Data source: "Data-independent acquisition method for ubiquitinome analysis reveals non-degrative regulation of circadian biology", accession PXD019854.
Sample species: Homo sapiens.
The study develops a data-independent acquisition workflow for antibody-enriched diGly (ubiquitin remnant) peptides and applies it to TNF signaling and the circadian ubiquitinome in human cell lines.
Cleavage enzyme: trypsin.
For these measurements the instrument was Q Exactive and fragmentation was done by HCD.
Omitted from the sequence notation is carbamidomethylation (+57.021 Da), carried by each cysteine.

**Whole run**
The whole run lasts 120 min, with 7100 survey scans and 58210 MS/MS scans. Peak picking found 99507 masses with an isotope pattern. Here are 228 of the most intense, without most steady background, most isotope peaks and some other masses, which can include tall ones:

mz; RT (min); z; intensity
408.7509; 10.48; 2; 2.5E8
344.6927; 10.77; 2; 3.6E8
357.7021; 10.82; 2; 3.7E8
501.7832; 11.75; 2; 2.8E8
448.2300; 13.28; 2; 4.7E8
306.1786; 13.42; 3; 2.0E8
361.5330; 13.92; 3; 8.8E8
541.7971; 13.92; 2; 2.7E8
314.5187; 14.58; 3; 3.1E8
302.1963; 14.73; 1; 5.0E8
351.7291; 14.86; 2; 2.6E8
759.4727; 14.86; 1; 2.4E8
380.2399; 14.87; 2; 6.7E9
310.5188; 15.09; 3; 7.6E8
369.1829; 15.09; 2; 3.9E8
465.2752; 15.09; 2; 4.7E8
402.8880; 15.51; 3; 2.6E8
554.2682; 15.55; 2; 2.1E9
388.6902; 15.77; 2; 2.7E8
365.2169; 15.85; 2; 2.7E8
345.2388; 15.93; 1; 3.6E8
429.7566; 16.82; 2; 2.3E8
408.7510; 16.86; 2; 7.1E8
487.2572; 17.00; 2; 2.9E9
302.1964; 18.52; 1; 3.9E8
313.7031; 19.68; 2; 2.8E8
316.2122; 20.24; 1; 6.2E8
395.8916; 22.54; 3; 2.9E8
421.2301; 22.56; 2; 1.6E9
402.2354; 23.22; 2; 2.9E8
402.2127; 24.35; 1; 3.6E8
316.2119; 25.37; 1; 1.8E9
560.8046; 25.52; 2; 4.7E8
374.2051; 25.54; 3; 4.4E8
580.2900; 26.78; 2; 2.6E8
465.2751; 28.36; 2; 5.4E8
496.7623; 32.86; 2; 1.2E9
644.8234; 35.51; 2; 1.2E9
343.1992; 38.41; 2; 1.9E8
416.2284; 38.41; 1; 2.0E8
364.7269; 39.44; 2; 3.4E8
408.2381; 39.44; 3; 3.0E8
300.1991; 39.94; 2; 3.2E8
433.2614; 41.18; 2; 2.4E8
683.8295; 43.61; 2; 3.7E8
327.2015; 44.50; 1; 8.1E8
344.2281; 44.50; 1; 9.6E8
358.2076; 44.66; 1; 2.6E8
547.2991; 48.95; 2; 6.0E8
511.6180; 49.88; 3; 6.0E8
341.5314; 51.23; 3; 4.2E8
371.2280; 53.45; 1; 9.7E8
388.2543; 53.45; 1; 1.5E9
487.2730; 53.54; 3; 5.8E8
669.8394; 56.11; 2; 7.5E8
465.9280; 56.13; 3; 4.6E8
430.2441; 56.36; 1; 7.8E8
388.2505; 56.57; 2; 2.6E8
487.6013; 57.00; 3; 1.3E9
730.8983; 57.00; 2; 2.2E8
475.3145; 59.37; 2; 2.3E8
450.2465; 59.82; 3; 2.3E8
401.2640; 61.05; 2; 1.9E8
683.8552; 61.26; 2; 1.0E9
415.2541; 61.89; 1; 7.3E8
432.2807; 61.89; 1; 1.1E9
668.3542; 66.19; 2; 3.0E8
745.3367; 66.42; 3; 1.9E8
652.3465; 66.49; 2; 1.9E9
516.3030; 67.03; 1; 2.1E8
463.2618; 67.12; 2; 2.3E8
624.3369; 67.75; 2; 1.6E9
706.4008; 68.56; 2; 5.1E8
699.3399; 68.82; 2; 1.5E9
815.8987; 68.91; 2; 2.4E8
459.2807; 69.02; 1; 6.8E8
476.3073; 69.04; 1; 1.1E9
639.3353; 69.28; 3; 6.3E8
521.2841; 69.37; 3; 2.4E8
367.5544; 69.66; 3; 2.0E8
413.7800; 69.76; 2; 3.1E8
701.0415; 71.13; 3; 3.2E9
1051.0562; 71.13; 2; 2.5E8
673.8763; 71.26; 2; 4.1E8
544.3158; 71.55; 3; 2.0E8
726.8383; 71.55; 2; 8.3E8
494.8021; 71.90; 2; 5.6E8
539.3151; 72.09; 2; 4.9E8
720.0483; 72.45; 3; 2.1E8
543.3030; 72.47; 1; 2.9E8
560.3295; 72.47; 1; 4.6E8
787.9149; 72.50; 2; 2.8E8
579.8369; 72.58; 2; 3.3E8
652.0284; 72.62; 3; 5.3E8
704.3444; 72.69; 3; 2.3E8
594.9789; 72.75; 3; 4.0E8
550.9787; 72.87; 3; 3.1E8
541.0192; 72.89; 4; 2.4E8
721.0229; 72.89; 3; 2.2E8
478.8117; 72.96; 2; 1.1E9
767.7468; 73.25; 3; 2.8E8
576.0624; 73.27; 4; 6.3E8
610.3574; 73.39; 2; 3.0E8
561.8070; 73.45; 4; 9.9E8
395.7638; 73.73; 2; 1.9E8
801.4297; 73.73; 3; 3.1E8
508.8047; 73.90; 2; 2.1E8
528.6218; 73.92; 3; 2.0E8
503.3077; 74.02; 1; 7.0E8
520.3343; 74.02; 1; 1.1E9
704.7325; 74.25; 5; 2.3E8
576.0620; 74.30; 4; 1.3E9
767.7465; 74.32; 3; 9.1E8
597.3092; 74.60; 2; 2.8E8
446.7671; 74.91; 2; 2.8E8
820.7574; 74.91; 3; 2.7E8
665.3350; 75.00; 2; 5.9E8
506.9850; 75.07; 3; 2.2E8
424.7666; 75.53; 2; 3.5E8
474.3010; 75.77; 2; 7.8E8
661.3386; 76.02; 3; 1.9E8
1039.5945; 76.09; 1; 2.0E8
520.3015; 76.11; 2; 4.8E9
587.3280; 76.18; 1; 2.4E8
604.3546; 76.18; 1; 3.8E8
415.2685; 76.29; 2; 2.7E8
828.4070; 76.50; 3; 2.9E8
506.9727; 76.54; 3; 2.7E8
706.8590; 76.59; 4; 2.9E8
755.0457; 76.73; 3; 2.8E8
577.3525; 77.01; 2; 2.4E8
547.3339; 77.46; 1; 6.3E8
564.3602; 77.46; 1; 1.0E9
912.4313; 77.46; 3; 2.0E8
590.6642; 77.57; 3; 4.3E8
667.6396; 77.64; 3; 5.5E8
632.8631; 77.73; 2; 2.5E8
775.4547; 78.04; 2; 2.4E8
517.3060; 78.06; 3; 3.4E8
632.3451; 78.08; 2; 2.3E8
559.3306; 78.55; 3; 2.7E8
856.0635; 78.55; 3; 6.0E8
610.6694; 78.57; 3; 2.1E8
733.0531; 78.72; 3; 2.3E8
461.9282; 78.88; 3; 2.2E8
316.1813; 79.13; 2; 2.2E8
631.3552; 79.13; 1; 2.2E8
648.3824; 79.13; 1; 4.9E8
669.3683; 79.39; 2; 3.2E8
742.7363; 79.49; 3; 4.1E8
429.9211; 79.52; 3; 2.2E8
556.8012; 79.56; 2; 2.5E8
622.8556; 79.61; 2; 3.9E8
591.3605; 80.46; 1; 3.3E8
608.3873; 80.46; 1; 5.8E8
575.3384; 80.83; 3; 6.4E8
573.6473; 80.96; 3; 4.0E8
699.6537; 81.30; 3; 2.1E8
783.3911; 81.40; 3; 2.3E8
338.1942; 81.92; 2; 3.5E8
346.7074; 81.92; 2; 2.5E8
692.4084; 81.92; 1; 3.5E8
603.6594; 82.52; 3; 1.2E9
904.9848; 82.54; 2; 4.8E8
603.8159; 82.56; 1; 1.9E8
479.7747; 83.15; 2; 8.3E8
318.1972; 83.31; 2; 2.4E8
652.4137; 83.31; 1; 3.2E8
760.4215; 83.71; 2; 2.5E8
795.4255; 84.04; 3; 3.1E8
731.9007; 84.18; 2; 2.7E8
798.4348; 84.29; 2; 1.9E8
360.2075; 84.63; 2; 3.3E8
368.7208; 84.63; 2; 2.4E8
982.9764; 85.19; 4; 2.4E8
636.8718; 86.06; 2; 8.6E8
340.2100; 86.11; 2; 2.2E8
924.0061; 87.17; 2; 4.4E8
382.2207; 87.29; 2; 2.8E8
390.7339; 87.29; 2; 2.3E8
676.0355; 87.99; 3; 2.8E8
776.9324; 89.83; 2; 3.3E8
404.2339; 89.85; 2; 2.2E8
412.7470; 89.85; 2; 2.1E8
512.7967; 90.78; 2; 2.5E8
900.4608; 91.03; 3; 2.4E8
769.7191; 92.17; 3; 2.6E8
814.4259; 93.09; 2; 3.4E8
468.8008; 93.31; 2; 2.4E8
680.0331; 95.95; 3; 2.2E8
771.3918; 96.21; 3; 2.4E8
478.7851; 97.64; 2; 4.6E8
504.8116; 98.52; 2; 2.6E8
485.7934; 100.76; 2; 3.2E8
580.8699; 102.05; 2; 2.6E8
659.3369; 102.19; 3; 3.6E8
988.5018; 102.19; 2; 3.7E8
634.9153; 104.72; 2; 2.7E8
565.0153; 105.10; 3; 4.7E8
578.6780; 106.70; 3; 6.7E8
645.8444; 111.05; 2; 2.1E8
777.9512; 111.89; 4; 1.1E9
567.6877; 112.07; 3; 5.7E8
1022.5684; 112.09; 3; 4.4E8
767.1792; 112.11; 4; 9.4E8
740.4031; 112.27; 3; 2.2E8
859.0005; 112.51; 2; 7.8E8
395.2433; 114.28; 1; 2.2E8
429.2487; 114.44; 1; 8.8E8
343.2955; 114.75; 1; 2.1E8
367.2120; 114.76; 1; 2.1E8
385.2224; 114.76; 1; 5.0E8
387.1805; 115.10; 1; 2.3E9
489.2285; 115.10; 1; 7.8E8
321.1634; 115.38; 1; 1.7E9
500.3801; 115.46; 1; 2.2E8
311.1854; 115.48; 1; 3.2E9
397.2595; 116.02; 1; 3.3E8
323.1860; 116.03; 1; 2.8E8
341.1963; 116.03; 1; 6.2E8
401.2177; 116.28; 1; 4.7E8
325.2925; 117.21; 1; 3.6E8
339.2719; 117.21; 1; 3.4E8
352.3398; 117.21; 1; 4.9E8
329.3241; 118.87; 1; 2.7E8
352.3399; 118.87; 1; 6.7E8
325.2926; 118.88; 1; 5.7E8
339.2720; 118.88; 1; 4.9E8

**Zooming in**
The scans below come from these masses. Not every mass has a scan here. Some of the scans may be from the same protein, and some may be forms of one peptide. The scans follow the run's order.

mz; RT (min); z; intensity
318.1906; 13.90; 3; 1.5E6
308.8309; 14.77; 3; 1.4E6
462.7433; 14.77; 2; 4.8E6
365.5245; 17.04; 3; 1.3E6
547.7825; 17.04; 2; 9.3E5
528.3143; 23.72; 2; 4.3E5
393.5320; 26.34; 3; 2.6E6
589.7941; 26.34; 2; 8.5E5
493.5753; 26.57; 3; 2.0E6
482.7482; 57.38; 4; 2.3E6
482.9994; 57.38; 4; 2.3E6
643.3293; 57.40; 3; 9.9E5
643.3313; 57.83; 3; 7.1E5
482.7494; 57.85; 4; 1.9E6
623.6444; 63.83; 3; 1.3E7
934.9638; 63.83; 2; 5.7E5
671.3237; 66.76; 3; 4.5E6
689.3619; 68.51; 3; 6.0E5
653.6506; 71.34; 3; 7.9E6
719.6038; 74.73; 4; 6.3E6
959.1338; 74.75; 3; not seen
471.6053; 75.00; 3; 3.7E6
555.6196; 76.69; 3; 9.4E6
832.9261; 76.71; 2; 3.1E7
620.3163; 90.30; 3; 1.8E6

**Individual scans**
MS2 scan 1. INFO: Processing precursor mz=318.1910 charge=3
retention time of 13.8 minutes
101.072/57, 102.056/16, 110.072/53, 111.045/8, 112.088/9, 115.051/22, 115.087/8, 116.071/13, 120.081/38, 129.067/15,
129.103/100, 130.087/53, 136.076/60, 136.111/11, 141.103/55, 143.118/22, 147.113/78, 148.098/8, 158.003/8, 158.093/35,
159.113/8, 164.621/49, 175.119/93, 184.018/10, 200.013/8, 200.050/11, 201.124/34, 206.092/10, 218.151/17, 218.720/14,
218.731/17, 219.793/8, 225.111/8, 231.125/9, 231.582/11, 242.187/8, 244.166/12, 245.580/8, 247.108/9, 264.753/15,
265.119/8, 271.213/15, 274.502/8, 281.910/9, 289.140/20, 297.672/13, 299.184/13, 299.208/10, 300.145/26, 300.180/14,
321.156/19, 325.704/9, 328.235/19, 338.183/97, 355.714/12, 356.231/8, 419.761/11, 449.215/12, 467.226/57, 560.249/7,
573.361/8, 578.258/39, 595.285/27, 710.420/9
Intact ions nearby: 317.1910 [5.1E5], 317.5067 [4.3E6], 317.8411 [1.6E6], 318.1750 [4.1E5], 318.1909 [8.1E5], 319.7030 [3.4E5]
Sequences that fit: {"K(gg)HELLAK": "55%", "none of these": "45%"}
Source protein: E3 SUMO-protein ligase PIAS3 (PIAS3, Q9Y6X2), if the peptide is right
Identified fragments: immonium E (102.056), immonium H (110.072), y1-H2O (129.103), y1-NH3 (130.087), y1 (147.113), y2-NH3 (201.124), y2 (218.151), y6(2+) (355.714), y5 (573.361), y6 (710.420)

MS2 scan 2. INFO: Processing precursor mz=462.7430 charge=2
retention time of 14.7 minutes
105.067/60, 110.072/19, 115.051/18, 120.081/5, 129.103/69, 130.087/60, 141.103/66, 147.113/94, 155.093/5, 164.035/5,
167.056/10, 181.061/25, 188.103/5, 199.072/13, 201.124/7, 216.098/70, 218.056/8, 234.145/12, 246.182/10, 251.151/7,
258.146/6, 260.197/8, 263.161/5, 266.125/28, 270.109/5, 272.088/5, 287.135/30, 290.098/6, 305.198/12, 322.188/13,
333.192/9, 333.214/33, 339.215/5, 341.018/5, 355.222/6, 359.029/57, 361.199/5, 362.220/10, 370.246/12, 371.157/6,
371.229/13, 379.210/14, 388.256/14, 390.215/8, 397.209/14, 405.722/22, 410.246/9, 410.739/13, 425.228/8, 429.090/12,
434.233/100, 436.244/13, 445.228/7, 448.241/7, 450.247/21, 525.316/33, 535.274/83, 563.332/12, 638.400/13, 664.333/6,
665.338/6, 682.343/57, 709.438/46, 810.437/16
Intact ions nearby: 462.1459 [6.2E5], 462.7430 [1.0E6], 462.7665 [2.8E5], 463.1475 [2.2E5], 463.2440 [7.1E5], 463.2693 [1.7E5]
Sequences that fit: {"K(gg)FSDSVK": "99%"}
Source protein: Cell cycle progression protein 1 (CCPG1, Q9ULG6)
Identified fragments: immonium F (120.081), y1-H2O (129.103), y1-NH3 (130.087), y1 (147.113), y2 (246.182), int SDS-H2O (272.088), int SDS (290.098), y3 (333.214), a2 (362.220), b2 (390.215), y4 (448.241), y5 (535.274), y6-H2O (664.333), y6 (682.343)
Looks chimeric with: SQAIHQLK (2+, m/z 462.77): b2 (216.098), y2 (260.197), b3 (287.135), y3 (388.256), y4 (525.316), y5 (638.400), b6 (665.338), y6 (709.438)

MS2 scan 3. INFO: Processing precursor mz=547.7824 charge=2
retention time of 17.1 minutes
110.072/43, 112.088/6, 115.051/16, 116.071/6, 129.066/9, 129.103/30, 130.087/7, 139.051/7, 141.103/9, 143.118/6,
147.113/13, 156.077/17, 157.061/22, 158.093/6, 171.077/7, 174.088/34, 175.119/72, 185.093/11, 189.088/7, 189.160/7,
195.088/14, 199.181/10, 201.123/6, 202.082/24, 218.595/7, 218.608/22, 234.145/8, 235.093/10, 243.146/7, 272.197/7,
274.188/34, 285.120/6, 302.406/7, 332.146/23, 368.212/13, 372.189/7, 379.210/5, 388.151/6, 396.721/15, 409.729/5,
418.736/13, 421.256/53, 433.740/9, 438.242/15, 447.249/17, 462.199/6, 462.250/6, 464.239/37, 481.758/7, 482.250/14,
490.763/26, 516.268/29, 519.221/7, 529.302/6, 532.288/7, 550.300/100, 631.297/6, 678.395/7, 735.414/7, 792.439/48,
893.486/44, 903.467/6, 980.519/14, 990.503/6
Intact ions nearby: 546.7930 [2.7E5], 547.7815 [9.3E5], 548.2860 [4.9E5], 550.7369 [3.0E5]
Sequences that fit: {"NSTK(gg)EFVR": "99%"}
Source protein: Cell cycle progression protein 1 (CCPG1, Q9ULG6)
Identified fragments: immonium R-NH3 (112.088), y1-NH3 (158.093), int ST-H2O (171.077), a2 (174.088), y1 (175.119), int ST (189.088), b2 (202.082), y2 (274.188), b3-H2O (285.120), int K(gg)E (372.189), y5(2+) (396.721), y3 (421.256), y6-H2O(2+) (438.242), y6(2+) (447.249), y7-H2O(2+) (481.758), y7-NH3(2+) (482.250), y7(2+) (490.763), y4-H2O (532.288), y4 (550.300), y5 (792.439), y6 (893.486), y7 (980.519)

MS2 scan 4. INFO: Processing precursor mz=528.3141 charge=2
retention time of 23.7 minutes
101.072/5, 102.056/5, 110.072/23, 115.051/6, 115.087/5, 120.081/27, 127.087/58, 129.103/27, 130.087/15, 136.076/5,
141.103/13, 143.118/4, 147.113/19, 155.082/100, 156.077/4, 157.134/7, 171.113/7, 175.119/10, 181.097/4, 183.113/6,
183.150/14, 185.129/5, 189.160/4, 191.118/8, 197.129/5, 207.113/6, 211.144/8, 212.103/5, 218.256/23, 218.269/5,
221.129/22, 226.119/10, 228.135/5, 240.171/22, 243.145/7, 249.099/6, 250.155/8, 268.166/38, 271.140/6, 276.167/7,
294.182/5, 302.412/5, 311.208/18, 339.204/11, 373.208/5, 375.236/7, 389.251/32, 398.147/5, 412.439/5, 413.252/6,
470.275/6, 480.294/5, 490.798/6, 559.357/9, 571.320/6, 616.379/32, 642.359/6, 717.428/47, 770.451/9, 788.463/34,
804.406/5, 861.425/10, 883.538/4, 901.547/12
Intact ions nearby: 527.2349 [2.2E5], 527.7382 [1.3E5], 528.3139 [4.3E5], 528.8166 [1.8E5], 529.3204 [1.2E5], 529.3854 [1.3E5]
Sequences that fit: {"GPLATGGIK(gg)K": "99%"}
Source protein: Translation machinery-associated protein 7B (TMA7B, A0A024R1R8) (or a close relative)
Identified fragments: int GG (115.051), a2 (127.087), y1-H2O (129.103), y1-NH3 (130.087), int GI-CO (143.118), y1 (147.113), b2 (155.082), int LA-CO (157.134), int GI (171.113), int PL-CO (183.150), int LA (185.129), int PL (211.144), int GGI (228.135), a3 (240.171), b3-H2O (250.155), b3 (268.166), a4 (311.208), b4 (339.204), y2 (389.251), int GIK(gg) (413.252), int GGIK(gg) (470.275), y9-H2O(2+) (490.798), y4 (559.357), y5 (616.379), y6 (717.428), y7-H2O (770.451), y7 (788.463), y8-H2O (883.538), y8 (901.547)

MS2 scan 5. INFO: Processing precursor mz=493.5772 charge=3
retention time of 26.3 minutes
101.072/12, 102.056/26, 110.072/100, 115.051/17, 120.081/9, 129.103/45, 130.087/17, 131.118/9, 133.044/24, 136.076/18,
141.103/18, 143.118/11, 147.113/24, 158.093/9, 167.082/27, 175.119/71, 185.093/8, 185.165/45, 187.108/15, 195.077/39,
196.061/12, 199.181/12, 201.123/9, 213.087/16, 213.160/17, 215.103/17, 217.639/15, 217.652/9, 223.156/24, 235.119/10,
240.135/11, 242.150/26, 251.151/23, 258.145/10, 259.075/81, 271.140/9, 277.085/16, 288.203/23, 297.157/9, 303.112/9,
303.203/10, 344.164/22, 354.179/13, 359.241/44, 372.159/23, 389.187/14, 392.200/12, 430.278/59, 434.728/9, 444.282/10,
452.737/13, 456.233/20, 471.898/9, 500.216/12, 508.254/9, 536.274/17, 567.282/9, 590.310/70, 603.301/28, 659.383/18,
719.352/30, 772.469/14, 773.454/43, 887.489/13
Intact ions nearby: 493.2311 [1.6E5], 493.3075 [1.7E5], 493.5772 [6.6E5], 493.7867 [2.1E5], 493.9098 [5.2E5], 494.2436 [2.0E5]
Sequences that fit: {"EM(ox)IQK(gg)ECAAIR": "99%"}
Source protein: AP-1 complex subunit gamma-1 (AP1G1, O43747)
Identified fragments: immonium Q (101.072), a1 (102.056), immonium C(cam) (133.044), y1-NH3 (158.093), y1 (175.119), b2-CH4SO (213.087), b2-H2O (259.075), b2 (277.085), y2 (288.203), int CAA (303.112), y3 (359.241), b3-H2O (372.159), int M(ox)IQ (389.187), y4 (430.278), b4-H2O (500.216), y8-H2O(2+) (536.274), y5 (590.310), y6 (719.352)

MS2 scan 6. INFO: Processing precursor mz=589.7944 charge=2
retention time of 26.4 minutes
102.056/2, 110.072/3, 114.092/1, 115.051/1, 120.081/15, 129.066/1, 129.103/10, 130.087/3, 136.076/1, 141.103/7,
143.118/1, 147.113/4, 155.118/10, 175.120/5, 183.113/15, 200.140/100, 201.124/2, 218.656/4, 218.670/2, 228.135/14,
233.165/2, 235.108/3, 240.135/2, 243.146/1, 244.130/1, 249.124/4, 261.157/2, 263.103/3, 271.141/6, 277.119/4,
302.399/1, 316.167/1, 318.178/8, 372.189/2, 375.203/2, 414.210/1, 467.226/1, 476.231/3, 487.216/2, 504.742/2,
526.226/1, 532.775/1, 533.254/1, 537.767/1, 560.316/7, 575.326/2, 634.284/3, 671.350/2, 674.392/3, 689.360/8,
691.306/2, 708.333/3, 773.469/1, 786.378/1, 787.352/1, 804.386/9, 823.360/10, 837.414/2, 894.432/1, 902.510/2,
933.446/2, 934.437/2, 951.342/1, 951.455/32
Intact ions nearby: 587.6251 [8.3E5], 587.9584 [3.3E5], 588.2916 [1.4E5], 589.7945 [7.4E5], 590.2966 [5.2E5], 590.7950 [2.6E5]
Sequences that fit: {"NIFDEK(gg)GNK": "99%"}
Source protein: Cell cycle progression protein 1 (CCPG1, Q9ULG6)
Identified fragments: immonium E (102.056), immonium F (120.081), y1-H2O (129.103), y1-NH3 (130.087), y1 (147.113), a2 (200.140), b2 (228.135), int FD-CO (235.108), y2-H2O (243.146), y2-NH3 (244.130), y2 (261.157), int FD (263.103), y3 (318.178), int EK(gg) (372.189), b3 (375.203), int K(gg)GN (414.210), y7-H2O(2+) (467.226), y7(2+) (476.231), int DEK(gg) (487.216), y8(2+) (532.775), y4 (560.316), int FDEK(gg) (634.284), y5-H2O (671.350), y5 (689.360), y6-H2O (786.378), y6 (804.386), y7-H2O (933.446), y7-NH3 (934.437), y7 (951.455)

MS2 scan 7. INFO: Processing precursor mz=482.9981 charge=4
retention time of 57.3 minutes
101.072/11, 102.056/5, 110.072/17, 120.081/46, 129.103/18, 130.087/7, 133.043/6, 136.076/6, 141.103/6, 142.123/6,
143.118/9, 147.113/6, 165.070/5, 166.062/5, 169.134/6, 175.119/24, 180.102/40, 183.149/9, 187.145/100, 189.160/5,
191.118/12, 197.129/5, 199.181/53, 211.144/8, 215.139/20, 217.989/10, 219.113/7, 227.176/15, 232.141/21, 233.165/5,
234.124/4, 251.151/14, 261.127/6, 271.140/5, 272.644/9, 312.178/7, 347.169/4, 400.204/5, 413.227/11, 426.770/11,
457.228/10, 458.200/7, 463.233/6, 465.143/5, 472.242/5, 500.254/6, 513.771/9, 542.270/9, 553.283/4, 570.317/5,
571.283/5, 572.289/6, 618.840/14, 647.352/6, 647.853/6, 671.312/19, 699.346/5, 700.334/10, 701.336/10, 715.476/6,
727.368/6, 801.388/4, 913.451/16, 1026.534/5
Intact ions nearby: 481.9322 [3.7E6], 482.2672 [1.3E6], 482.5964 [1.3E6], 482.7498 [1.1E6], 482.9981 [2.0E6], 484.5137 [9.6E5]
Sequences that fit: {"TILM(ox)CGPLIK(gg)EETHR isolated at M+1": "99%"}
Source protein: Proline-, glutamic acid- and leucine-rich protein 1 (PELP1, Q8IZL8)
Identified fragments: immonium E (102.056), immonium H (110.072), immonium C(cam) (133.043), y1 (175.119), a2 (187.145), b2-H2O (197.129), b2 (215.139), y2 (312.178), y3 (413.227), y6(2+) (457.228), y7(2+) (513.771), y4 (542.270), y8(2+) (570.317), y9(2+) (618.840), y10(2+) (647.352), y10(2+) 13C (647.853), y5 (671.312), y11(2+) (727.368), y6 (913.451), y7 (1026.534)

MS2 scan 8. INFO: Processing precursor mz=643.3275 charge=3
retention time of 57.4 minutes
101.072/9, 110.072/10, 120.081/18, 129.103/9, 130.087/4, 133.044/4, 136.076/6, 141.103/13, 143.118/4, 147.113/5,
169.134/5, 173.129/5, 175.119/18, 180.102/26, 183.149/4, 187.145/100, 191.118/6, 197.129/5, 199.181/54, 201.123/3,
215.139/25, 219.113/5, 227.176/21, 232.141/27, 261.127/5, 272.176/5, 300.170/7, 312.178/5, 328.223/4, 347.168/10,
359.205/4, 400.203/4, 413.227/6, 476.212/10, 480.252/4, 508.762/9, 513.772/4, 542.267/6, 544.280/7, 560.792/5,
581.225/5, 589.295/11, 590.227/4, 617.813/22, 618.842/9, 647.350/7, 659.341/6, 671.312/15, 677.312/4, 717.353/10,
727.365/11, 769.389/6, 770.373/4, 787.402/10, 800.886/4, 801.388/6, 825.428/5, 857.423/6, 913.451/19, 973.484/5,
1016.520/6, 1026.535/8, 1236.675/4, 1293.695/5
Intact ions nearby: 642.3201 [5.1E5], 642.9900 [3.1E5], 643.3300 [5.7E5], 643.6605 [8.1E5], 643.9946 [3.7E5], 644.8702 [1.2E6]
Sequences that fit: {"TILM(ox)CGPLIK(gg)EETHR": "99%"}
Source protein: Proline-, glutamic acid- and leucine-rich protein 1 (PELP1, Q8IZL8)
Identified fragments: immonium H (110.072), immonium C(cam) (133.044), y1 (175.119), a2 (187.145), b2-H2O (197.129), int IL-CO (199.181), b2 (215.139), int IL (227.176), int LM(ox) (261.127), y2 (312.178), b3 (328.223), y3 (413.227), y7(2+) (513.772), y4 (542.267), y9(2+) (618.842), y10(2+) (647.350), y5 (671.312), y11(2+) (727.365), y12(2+) (800.886), y12(2+) 13C (801.388), y13-CH4SO(2+) (825.428), y13(2+) (857.423), y6 (913.451), y7 (1026.535), y9 (1236.675), y10 (1293.695)

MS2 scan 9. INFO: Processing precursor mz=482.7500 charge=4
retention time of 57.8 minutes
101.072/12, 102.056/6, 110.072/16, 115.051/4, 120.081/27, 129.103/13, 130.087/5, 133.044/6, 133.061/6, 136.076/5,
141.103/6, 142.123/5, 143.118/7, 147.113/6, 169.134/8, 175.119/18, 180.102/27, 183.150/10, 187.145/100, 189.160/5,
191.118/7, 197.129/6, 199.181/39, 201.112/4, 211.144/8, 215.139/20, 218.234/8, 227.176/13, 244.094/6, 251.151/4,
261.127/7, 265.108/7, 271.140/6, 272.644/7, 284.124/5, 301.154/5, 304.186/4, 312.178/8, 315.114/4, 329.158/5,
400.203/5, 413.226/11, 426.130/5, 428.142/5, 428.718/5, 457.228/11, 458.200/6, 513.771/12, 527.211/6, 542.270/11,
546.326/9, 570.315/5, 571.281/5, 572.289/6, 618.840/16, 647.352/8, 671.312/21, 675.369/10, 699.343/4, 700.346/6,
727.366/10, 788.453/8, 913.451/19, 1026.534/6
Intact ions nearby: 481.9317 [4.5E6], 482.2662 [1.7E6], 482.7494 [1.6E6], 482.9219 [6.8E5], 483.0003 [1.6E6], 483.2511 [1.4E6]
Same neutral mass as scan 8, at another charge and at about the same time. Shared peaks include that scan's y4, y5, y6, y7, y7(2+), y9(2+), y10(2+) and y11(2+).
Sequences that fit: {"TILM(ox)CGPLIK(gg)EETHR": "99%"}
Source protein: Proline-, glutamic acid- and leucine-rich protein 1 (PELP1, Q8IZL8)
Identified fragments: immonium E (102.056), immonium H (110.072), immonium C(cam) (133.044), y1 (175.119), int PL-CO (183.150), a2 (187.145), b2-H2O (197.129), int IL-CO (199.181), int PL (211.144), b2 (215.139), int IL (227.176), int LM(ox) (261.127), y2 (312.178), int CGP (315.114), y3 (413.226), y6(2+) (457.228), y7(2+) (513.771), y4 (542.270), y8(2+) (570.315), y9(2+) (618.840), y10(2+) (647.352), y5 (671.312), y11(2+) (727.366), y6 (913.451), y7 (1026.534)

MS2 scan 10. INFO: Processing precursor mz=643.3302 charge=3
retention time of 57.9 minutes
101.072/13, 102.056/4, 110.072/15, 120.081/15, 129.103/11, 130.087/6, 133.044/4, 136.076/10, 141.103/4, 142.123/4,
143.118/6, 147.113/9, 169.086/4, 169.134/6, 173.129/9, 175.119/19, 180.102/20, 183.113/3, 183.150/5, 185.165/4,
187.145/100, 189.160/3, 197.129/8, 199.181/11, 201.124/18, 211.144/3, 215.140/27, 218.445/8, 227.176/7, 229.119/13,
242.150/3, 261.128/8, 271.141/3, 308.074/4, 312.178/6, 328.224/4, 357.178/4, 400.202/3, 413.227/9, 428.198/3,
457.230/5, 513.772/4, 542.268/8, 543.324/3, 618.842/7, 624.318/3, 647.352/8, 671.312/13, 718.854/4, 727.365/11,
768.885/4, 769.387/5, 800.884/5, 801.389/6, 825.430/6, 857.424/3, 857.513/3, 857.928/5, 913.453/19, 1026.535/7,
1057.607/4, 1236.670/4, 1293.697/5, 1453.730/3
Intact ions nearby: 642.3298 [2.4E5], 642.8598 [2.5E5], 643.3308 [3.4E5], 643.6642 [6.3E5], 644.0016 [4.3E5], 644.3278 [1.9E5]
Same neutral mass as scan 9, in a different charge state and at about the same time. Shared peaks include that scan's y5, y6, y6(2+), y7, y7(2+), y9(2+), y10(2+) and y11(2+).
Sequences that fit: {"TILM(ox)CGPLIK(gg)EETHR": "99%"}
Source protein: Proline-, glutamic acid- and leucine-rich protein 1 (PELP1, Q8IZL8)
Identified fragments: immonium E (102.056), immonium H (110.072), immonium C(cam) (133.044), y1 (175.119), int PL-CO (183.150), a2 (187.145), b2-H2O (197.129), int IL-CO (199.181), int PL (211.144), b2 (215.140), int IL (227.176), int LM(ox) (261.128), int M(ox)C (308.074), y2 (312.178), b3 (328.224), y3 (413.227), int CGPL (428.198), y6(2+) (457.230), y7(2+) (513.772), y4 (542.268), y9(2+) (618.842), y10(2+) (647.352), y5 (671.312), y11-NH3(2+) (718.854), y11(2+) (727.365), y12-CH4SO(2+) (768.885), y12-CH4SO(2+) 13C (769.387), y12(2+) (800.884), y12(2+) 13C (801.389), y13-CH4SO(2+) (825.430), y13(2+) (857.424), y13(2+) 13C (857.928), y6 (913.453), y7 (1026.535), y9 (1236.670), y10 (1293.697), y11 (1453.730)

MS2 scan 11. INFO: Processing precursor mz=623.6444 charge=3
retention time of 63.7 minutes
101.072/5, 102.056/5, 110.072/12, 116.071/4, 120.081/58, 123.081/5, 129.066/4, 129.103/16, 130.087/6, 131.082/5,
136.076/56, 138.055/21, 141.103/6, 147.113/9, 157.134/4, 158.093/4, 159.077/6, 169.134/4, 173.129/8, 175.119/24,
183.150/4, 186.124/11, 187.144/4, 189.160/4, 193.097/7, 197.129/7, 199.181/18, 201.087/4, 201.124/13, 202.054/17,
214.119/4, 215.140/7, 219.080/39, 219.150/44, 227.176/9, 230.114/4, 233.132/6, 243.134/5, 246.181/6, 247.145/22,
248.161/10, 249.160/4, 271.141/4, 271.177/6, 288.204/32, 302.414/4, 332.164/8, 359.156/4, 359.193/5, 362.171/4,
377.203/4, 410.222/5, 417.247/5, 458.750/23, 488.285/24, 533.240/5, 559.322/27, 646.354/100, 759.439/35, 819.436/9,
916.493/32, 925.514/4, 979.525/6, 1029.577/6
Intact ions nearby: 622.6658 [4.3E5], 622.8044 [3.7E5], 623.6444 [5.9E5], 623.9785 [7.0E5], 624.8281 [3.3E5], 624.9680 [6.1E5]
Sequences that fit: {"VFDK(gg)DGNGYISAAELR": "99%"}
Source protein: Calmodulin-1 (CALM1, P0DP23)
Identified fragments: immonium E (102.056), immonium F (120.081), int SA-CO (131.082), immonium Y (136.076), y1-NH3 (158.093), int SA (159.077), int IS-CO (173.129), y1 (175.119), int AE (201.087), int IS (201.124), int EL-CO (215.140), a2 (219.150), int SAA (230.114), int EL (243.134), b2 (247.145), y2-NH3 (271.177), y2 (288.204), int SAAE (359.156), b3 (362.171), y3 (417.247), y4 (488.285), y5 (559.322), y6 (646.354), y7 (759.439), y9 (979.525)

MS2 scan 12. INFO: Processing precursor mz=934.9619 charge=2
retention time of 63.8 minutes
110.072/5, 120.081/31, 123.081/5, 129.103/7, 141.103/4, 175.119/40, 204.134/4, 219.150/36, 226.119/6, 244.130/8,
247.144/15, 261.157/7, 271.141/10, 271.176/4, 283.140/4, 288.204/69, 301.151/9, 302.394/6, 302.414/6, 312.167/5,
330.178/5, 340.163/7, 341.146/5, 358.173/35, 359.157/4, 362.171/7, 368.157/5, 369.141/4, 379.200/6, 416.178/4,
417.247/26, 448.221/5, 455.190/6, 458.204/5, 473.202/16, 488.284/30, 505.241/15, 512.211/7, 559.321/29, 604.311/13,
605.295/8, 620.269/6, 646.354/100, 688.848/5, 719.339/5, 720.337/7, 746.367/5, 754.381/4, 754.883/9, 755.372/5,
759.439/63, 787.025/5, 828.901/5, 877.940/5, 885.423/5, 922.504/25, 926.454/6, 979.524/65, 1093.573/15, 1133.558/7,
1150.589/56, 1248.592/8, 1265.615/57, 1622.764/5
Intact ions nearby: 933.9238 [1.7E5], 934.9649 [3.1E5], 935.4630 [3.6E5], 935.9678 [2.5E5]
Same neutral mass as scan 11, in a different charge state and at about the same time. Recurring here: scan 11's y1, y2, y3, y4, y5, y6, y7 and y9.
Sequences that fit: {"VFDK(gg)DGNGYISAAELR": "99%"}
Source protein: Calmodulin-1 (CALM1, P0DP23)
Identified fragments: immonium F (120.081), y1 (175.119), a2 (219.150), b2 (247.144), y2-NH3 (271.176), y2 (288.204), int DK(gg)-CO (330.178), int DK(gg) (358.173), int SAAE (359.157), b3 (362.171), y3 (417.247), int NGYI (448.221), int DK(gg)D (473.202), y4 (488.284), int FDK(gg) (505.241), y5 (559.321), b4 (604.311), int FDK(gg)D (620.269), y6 (646.354), b5 (719.339), y13(2+) (754.381), y7 (759.439), y15(2+) (885.423), y8 (922.504), precursor-NH3(2+) (926.454), y9 (979.524), y10 (1093.573), y11-NH3 (1133.558), y11 (1150.589), y12-NH3 (1248.592), y12 (1265.615)

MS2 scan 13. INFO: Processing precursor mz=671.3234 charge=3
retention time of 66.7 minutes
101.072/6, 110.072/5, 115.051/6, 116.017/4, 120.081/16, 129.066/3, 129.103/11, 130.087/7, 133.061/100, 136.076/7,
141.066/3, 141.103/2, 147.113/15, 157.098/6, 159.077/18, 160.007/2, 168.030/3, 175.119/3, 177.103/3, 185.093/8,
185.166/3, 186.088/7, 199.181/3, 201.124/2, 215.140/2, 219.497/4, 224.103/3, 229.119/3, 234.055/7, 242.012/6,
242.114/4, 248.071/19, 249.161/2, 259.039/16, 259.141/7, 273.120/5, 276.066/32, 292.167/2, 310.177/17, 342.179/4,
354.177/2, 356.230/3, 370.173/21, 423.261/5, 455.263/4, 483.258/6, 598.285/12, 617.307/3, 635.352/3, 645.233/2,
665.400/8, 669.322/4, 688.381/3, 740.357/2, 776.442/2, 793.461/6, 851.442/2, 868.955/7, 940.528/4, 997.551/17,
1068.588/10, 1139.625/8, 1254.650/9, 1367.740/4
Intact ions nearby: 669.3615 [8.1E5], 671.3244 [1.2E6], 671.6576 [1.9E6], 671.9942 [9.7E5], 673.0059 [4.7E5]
Sequences that fit: {"DCPSGQLDAAGFQK(gg)IYK": "99%"}
Source protein: Neuronal calcium sensor 1 (NCS1, P62166)
Identified fragments: immonium Q (101.072), immonium F (120.081), y1-H2O (129.103), y1-NH3 (130.087), immonium Y (136.076), y1 (147.113), int PSG-H2O (224.103), int PSG (242.114), a2 (248.071), int SGQ (273.120), b2 (276.066), y2-H2O (292.167), y2 (310.177), int PSGQ (370.173), y3 (423.261), int PSGQL (483.258), int PSGQLD (598.285), b6 (645.233), y4 (665.400), y5 (793.461), y15(2+) (868.955), y6 (940.528), y7 (997.551), y8 (1068.588), y9 (1139.625), y10 (1254.650), y11 (1367.740)

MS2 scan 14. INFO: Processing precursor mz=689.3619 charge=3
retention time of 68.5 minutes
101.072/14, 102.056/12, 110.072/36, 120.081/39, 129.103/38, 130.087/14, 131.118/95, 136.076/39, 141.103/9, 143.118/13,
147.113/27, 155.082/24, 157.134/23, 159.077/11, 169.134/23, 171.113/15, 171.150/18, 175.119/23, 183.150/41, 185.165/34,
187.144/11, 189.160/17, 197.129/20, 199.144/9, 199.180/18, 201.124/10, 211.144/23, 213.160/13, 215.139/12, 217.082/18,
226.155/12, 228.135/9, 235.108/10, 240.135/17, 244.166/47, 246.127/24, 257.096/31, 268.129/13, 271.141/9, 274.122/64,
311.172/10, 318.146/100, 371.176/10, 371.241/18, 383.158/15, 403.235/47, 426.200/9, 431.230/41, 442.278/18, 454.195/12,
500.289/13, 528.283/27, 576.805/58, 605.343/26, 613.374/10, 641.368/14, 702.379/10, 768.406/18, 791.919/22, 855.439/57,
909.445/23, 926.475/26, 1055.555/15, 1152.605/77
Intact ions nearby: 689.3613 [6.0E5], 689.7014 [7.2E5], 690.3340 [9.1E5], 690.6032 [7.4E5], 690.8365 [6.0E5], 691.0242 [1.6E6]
Sequences that fit: {"LCPLPGYLPPTK(gg)NGAEPK": "90%"}
Source protein: E3 SUMO-protein ligase PIAS3 (PIAS3, Q9Y6X2)
Identified fragments: immonium E (102.056), y1-H2O (129.103), y1-NH3 (130.087), immonium Y (136.076), y1 (147.113), y2-H2O (226.155), y2 (244.166), a2 (246.127), b2 (274.122), int PGY (318.146), b3 (371.176), int LPGY (431.230), y9(2+) (528.283), y10(2+) (576.805), int PLPGYL (641.368), y14(2+) (791.919), y9 (1055.555), y10 (1152.605)

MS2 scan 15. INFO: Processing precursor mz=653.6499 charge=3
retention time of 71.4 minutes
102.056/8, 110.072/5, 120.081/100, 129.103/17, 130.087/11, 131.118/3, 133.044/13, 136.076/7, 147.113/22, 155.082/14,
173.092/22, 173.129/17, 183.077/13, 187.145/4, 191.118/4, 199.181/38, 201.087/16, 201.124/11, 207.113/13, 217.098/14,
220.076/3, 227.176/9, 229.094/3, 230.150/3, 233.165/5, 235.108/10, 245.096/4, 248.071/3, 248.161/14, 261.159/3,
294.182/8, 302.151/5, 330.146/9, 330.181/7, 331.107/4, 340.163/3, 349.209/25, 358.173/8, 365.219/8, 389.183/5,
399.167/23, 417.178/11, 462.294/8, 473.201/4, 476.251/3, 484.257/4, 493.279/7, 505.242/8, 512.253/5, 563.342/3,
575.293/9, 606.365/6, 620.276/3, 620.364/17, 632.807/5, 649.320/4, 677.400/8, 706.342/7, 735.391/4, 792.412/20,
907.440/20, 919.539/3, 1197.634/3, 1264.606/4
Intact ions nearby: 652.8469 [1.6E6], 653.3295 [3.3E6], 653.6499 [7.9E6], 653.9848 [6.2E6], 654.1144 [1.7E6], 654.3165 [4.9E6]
Sequences that fit: {"EAFSLFDK(gg)DGDGTITTK": "99%"}
Source protein: Calmodulin-1 (CALM1, P0DP23)
Identified fragments: a1 (102.056), immonium F (120.081), y1-H2O (129.103), y1-NH3 (130.087), y1 (147.113), a2 (173.092), int SL-CO (173.129), b2-H2O (183.077), b2 (201.087), int SL (201.124), int FS-CO (207.113), int FS-H2O (217.098), y2-H2O (230.150), int LF-CO (233.165), int FS (235.108), y2 (248.161), int LF (261.159), b3-H2O (330.146), int DK(gg)-CO (330.181), y3 (349.209), int DK(gg) (358.173), b4-H2O (417.178), y4 (462.294), int DK(gg)D (473.201), int FDK(gg) (505.242), y5 (563.342), y10(2+) (575.293), y6 (620.364), y11(2+) (632.807), y12(2+) (706.342), y7 (735.391), y8 (792.412), y9 (907.440), y11 (1264.606)

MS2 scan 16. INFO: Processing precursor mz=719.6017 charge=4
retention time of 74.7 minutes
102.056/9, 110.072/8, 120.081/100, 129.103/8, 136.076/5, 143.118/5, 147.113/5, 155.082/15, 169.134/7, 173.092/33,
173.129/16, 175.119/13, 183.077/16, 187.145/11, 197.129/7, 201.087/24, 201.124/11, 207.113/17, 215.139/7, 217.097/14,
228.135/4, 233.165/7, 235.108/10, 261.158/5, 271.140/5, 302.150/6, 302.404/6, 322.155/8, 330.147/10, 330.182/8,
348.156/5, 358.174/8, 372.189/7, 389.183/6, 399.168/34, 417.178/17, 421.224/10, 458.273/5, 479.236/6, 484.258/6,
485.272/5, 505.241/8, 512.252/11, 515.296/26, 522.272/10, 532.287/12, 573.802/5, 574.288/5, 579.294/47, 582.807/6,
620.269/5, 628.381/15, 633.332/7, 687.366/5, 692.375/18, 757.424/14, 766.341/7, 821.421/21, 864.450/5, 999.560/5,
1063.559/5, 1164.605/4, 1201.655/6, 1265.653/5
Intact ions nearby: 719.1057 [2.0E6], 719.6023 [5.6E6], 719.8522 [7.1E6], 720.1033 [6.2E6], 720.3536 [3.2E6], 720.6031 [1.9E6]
Relative to scan 15, this peptide measures about 916.45 Da heavier. Recurring here: scan 15's b2. Moved by the same mass: scan 15's y1 to 1063.559 (y8 here), y2 to 1164.605 (y9 here), y3 to 1265.653 (y10 here).
Sequences that fit: {"EAFSLFDK(gg)DGDGTITTK(gg)ELGTVM(ox)R": "85%", "none of these": "15%"}
Source protein: Calmodulin-1 (CALM1, P0DP23)
Identified fragments: a1 (102.056), immonium F (120.081), a2 (173.092), int SL-CO (173.129), y1 (175.119), b2-H2O (183.077), int TI-CO (187.145), int TI-H2O (197.129), b2 (201.087), int SL (201.124), int FS-CO (207.113), int TI (215.139), int FS-H2O (217.097), int LF-CO (233.165), int FS (235.108), int LF (261.158), y2 (322.155), b3-H2O (330.147), b3 (348.156), int DK(gg) (358.174), int K(gg)E (372.189), b4-H2O (417.178), y3 (421.224), y4-CH4SO (458.273), int K(gg)EL (485.272), y4-NH3 (505.241), y5-CH4SO (515.296), y4 (522.272), y8(2+) (532.287), y9-H2O(2+) (573.802), y9-NH3(2+) (574.288), y5 (579.294), y9(2+) (582.807), int FDK(gg)D (620.269), y6-CH4SO (628.381), y10(2+) (633.332), y6 (692.375), y7-CH4SO (757.424), y7 (821.421), y8-CH4SO (999.560), y8 (1063.559), y9 (1164.605), y10-CH4SO (1201.655), y10 (1265.653)

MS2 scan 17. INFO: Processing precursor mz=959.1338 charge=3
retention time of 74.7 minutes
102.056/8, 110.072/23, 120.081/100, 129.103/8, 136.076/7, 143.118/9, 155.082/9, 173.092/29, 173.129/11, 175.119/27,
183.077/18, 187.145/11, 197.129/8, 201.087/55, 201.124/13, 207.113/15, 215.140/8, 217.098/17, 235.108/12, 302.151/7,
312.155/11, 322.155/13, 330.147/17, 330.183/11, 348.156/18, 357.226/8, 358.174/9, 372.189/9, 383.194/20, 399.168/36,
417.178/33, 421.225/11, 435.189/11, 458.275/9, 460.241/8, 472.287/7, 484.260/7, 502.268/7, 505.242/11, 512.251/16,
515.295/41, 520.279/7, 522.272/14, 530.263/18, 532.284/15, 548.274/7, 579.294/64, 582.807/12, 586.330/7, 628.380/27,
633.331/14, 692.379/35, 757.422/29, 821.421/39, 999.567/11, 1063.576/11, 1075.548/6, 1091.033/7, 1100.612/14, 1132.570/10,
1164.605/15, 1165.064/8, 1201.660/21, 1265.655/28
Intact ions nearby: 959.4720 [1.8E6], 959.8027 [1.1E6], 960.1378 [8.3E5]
Same neutral mass as scan 16, at another charge and at about the same time. The peaks in common include that scan's y5, y6, y7, y8(2+), y9, y9(2+), y10 and y10(2+).
Sequences that fit: {"EAFSLFDK(gg)DGDGTITTK(gg)ELGTVM(ox)R": "90%"}
Source protein: Calmodulin-1 (CALM1, P0DP23)
Identified fragments: a1 (102.056), immonium F (120.081), a2 (173.092), int SL-CO (173.129), y1 (175.119), b2-H2O (183.077), int TI-CO (187.145), int TI-H2O (197.129), b2 (201.087), int SL (201.124), int FS-CO (207.113), int TI (215.140), int FS-H2O (217.098), int FS (235.108), y2 (322.155), b3-H2O (330.147), b3 (348.156), y3-CH4SO (357.226), int DK(gg) (358.174), int K(gg)E (372.189), b4-H2O (417.178), y3 (421.225), b4 (435.189), y4-CH4SO (458.275), y4-NH3 (505.242), y5-CH4SO (515.295), a5 (520.279), y4 (522.272), b5-H2O (530.263), y8(2+) (532.284), b5 (548.274), y5 (579.294), y9(2+) (582.807), y6-CH4SO (628.380), y10(2+) (633.331), y6 (692.379), y7-CH4SO (757.422), y7 (821.421), y8-CH4SO (999.567), y18(2+) (1091.033), y9-CH4SO (1100.612), y9 (1164.605), y10-CH4SO (1201.660), y10 (1265.655)

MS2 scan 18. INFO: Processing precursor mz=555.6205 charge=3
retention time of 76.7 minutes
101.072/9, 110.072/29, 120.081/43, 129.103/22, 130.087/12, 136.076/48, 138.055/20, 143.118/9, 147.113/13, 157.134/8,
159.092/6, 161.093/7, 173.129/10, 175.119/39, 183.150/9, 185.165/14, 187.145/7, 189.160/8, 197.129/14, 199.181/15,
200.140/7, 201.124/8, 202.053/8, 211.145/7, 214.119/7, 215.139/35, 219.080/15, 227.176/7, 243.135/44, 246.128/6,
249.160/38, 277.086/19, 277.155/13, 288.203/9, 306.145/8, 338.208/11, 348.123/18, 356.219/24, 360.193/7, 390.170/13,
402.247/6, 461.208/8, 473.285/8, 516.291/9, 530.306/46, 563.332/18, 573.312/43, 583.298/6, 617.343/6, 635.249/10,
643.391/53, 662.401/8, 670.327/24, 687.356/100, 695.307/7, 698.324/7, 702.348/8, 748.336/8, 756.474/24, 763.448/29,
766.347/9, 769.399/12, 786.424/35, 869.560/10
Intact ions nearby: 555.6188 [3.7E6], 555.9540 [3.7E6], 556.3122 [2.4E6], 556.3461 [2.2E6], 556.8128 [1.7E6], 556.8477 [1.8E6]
Sequences that fit: {"AM(ox)ELSFALVNGNNIR": "99%"}
Source protein: AP-1 complex subunit gamma-1 (AP1G1, O43747)
Identified fragments: immonium F (120.081), y1 (175.119), b2 (219.080), y2 (288.203), int SFA (306.145), b3 (348.123), int M(ox)EL (390.170), y3 (402.247), b4 (461.208), y4 (516.291), y5 (573.312), y6-NH3 (670.327), y6 (687.356), b6 (695.307), b7-CH4SO (702.348), b7-H2O (748.336), b7 (766.347), y7-NH3 (769.399), y7 (786.424)

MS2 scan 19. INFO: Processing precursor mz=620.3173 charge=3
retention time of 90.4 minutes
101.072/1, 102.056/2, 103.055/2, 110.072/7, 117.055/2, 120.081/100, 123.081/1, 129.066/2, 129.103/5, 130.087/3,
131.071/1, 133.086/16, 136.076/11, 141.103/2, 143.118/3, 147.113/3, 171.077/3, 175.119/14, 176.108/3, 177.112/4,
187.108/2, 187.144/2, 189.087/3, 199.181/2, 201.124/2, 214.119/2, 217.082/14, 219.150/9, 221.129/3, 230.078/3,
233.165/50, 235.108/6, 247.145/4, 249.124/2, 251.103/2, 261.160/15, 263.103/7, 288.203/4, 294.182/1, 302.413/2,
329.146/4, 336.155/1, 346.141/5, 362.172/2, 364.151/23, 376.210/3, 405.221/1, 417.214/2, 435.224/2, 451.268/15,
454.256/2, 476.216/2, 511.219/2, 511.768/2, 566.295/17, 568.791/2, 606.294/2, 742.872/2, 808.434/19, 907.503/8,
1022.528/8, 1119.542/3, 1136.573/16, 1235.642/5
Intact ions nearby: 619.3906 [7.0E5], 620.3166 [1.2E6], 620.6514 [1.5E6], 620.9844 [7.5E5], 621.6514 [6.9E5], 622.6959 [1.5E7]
Sequences that fit: {"LFTDFVNDVK(gg)DYLR": "99%"}
Source protein: Cell cycle progression protein 1 (CCPG1, Q9ULG6)
Identified fragments: immonium F (120.081), immonium Y (136.076), y1 (175.119), int TD-CO (189.087), int VN (214.119), int TD (217.082), int FV-CO (219.150), int FT-CO (221.129), int ND (230.078), a2 (233.165), int DF-CO (235.108), int FV (247.145), int FT (249.124), b2 (261.160), int DF (263.103), y2 (288.203), int VND (329.146), int FTD-H2O (346.141), int DFV (362.172), int FTD (364.151), y3 (451.268), y6(2+) (454.256), int DFVN (476.216), int FTDF (511.219), y7(2+) (511.768), y4 (566.295), y8(2+) (568.791), b5-H2O (606.294), y5 (808.434), y6 (907.503), y7 (1022.528), y8-NH3 (1119.542), y8 (1136.573), y9 (1235.642)

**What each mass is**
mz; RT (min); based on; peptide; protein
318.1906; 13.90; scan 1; K(gg)HELLAK (uncertain); PIAS3, if the peptide is right
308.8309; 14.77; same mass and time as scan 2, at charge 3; K(gg)FSDSVK; CCPG1
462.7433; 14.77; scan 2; K(gg)FSDSVK; CCPG1
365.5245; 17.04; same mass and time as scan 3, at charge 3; NSTK(gg)EFVR; CCPG1
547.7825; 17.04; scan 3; NSTK(gg)EFVR; CCPG1
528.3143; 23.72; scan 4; GPLATGGIK(gg)K; TMA7B (or a close relative)
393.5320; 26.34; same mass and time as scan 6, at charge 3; NIFDEK(gg)GNK; CCPG1
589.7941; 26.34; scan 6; NIFDEK(gg)GNK; CCPG1
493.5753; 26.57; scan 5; EM(ox)IQK(gg)ECAAIR; AP1G1
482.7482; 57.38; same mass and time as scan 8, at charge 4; TILM(ox)CGPLIK(gg)EETHR; PELP1
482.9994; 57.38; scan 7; TILM(ox)CGPLIK(gg)EETHR isolated at M+1; PELP1
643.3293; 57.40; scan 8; TILM(ox)CGPLIK(gg)EETHR; PELP1
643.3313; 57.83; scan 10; TILM(ox)CGPLIK(gg)EETHR; PELP1
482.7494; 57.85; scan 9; TILM(ox)CGPLIK(gg)EETHR; PELP1
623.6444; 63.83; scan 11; VFDK(gg)DGNGYISAAELR; CALM1
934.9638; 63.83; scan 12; VFDK(gg)DGNGYISAAELR; CALM1
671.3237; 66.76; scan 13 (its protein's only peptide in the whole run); DCPSGQLDAAGFQK(gg)IYK; NCS1 (rests on one peptide)
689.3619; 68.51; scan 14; LCPLPGYLPPTK(gg)NGAEPK; PIAS3
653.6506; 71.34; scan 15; EAFSLFDK(gg)DGDGTITTK; CALM1
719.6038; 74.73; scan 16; EAFSLFDK(gg)DGDGTITTK(gg)ELGTVM(ox)R; CALM1
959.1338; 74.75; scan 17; EAFSLFDK(gg)DGDGTITTK(gg)ELGTVM(ox)R; CALM1
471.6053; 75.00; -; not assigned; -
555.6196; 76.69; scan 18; AM(ox)ELSFALVNGNNIR; AP1G1
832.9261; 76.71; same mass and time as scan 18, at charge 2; AM(ox)ELSFALVNGNNIR; AP1G1
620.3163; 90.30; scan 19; LFTDFVNDVK(gg)DYLR; CCPG1

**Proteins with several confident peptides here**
- Scans 2, 3, 6 and 19: 4 peptides of Cell cycle progression protein 1 (CCPG1, Q9ULG6). These scans cover residues 498-505, 524-530, 542-550 and 696-709 of its 757 residues.
- Scans 5 and 18: 2 peptides of AP-1 complex subunit gamma-1 (AP1G1, O43747). These scans cover residues 25-35 and 365-379 of its 822 residues.
- Scans 11, 12, 15, 16 and 17: 3 peptides of Calmodulin-1 (CALM1, P0DP23). These scans cover residues 15-38 and 92-107 of its 149 residues.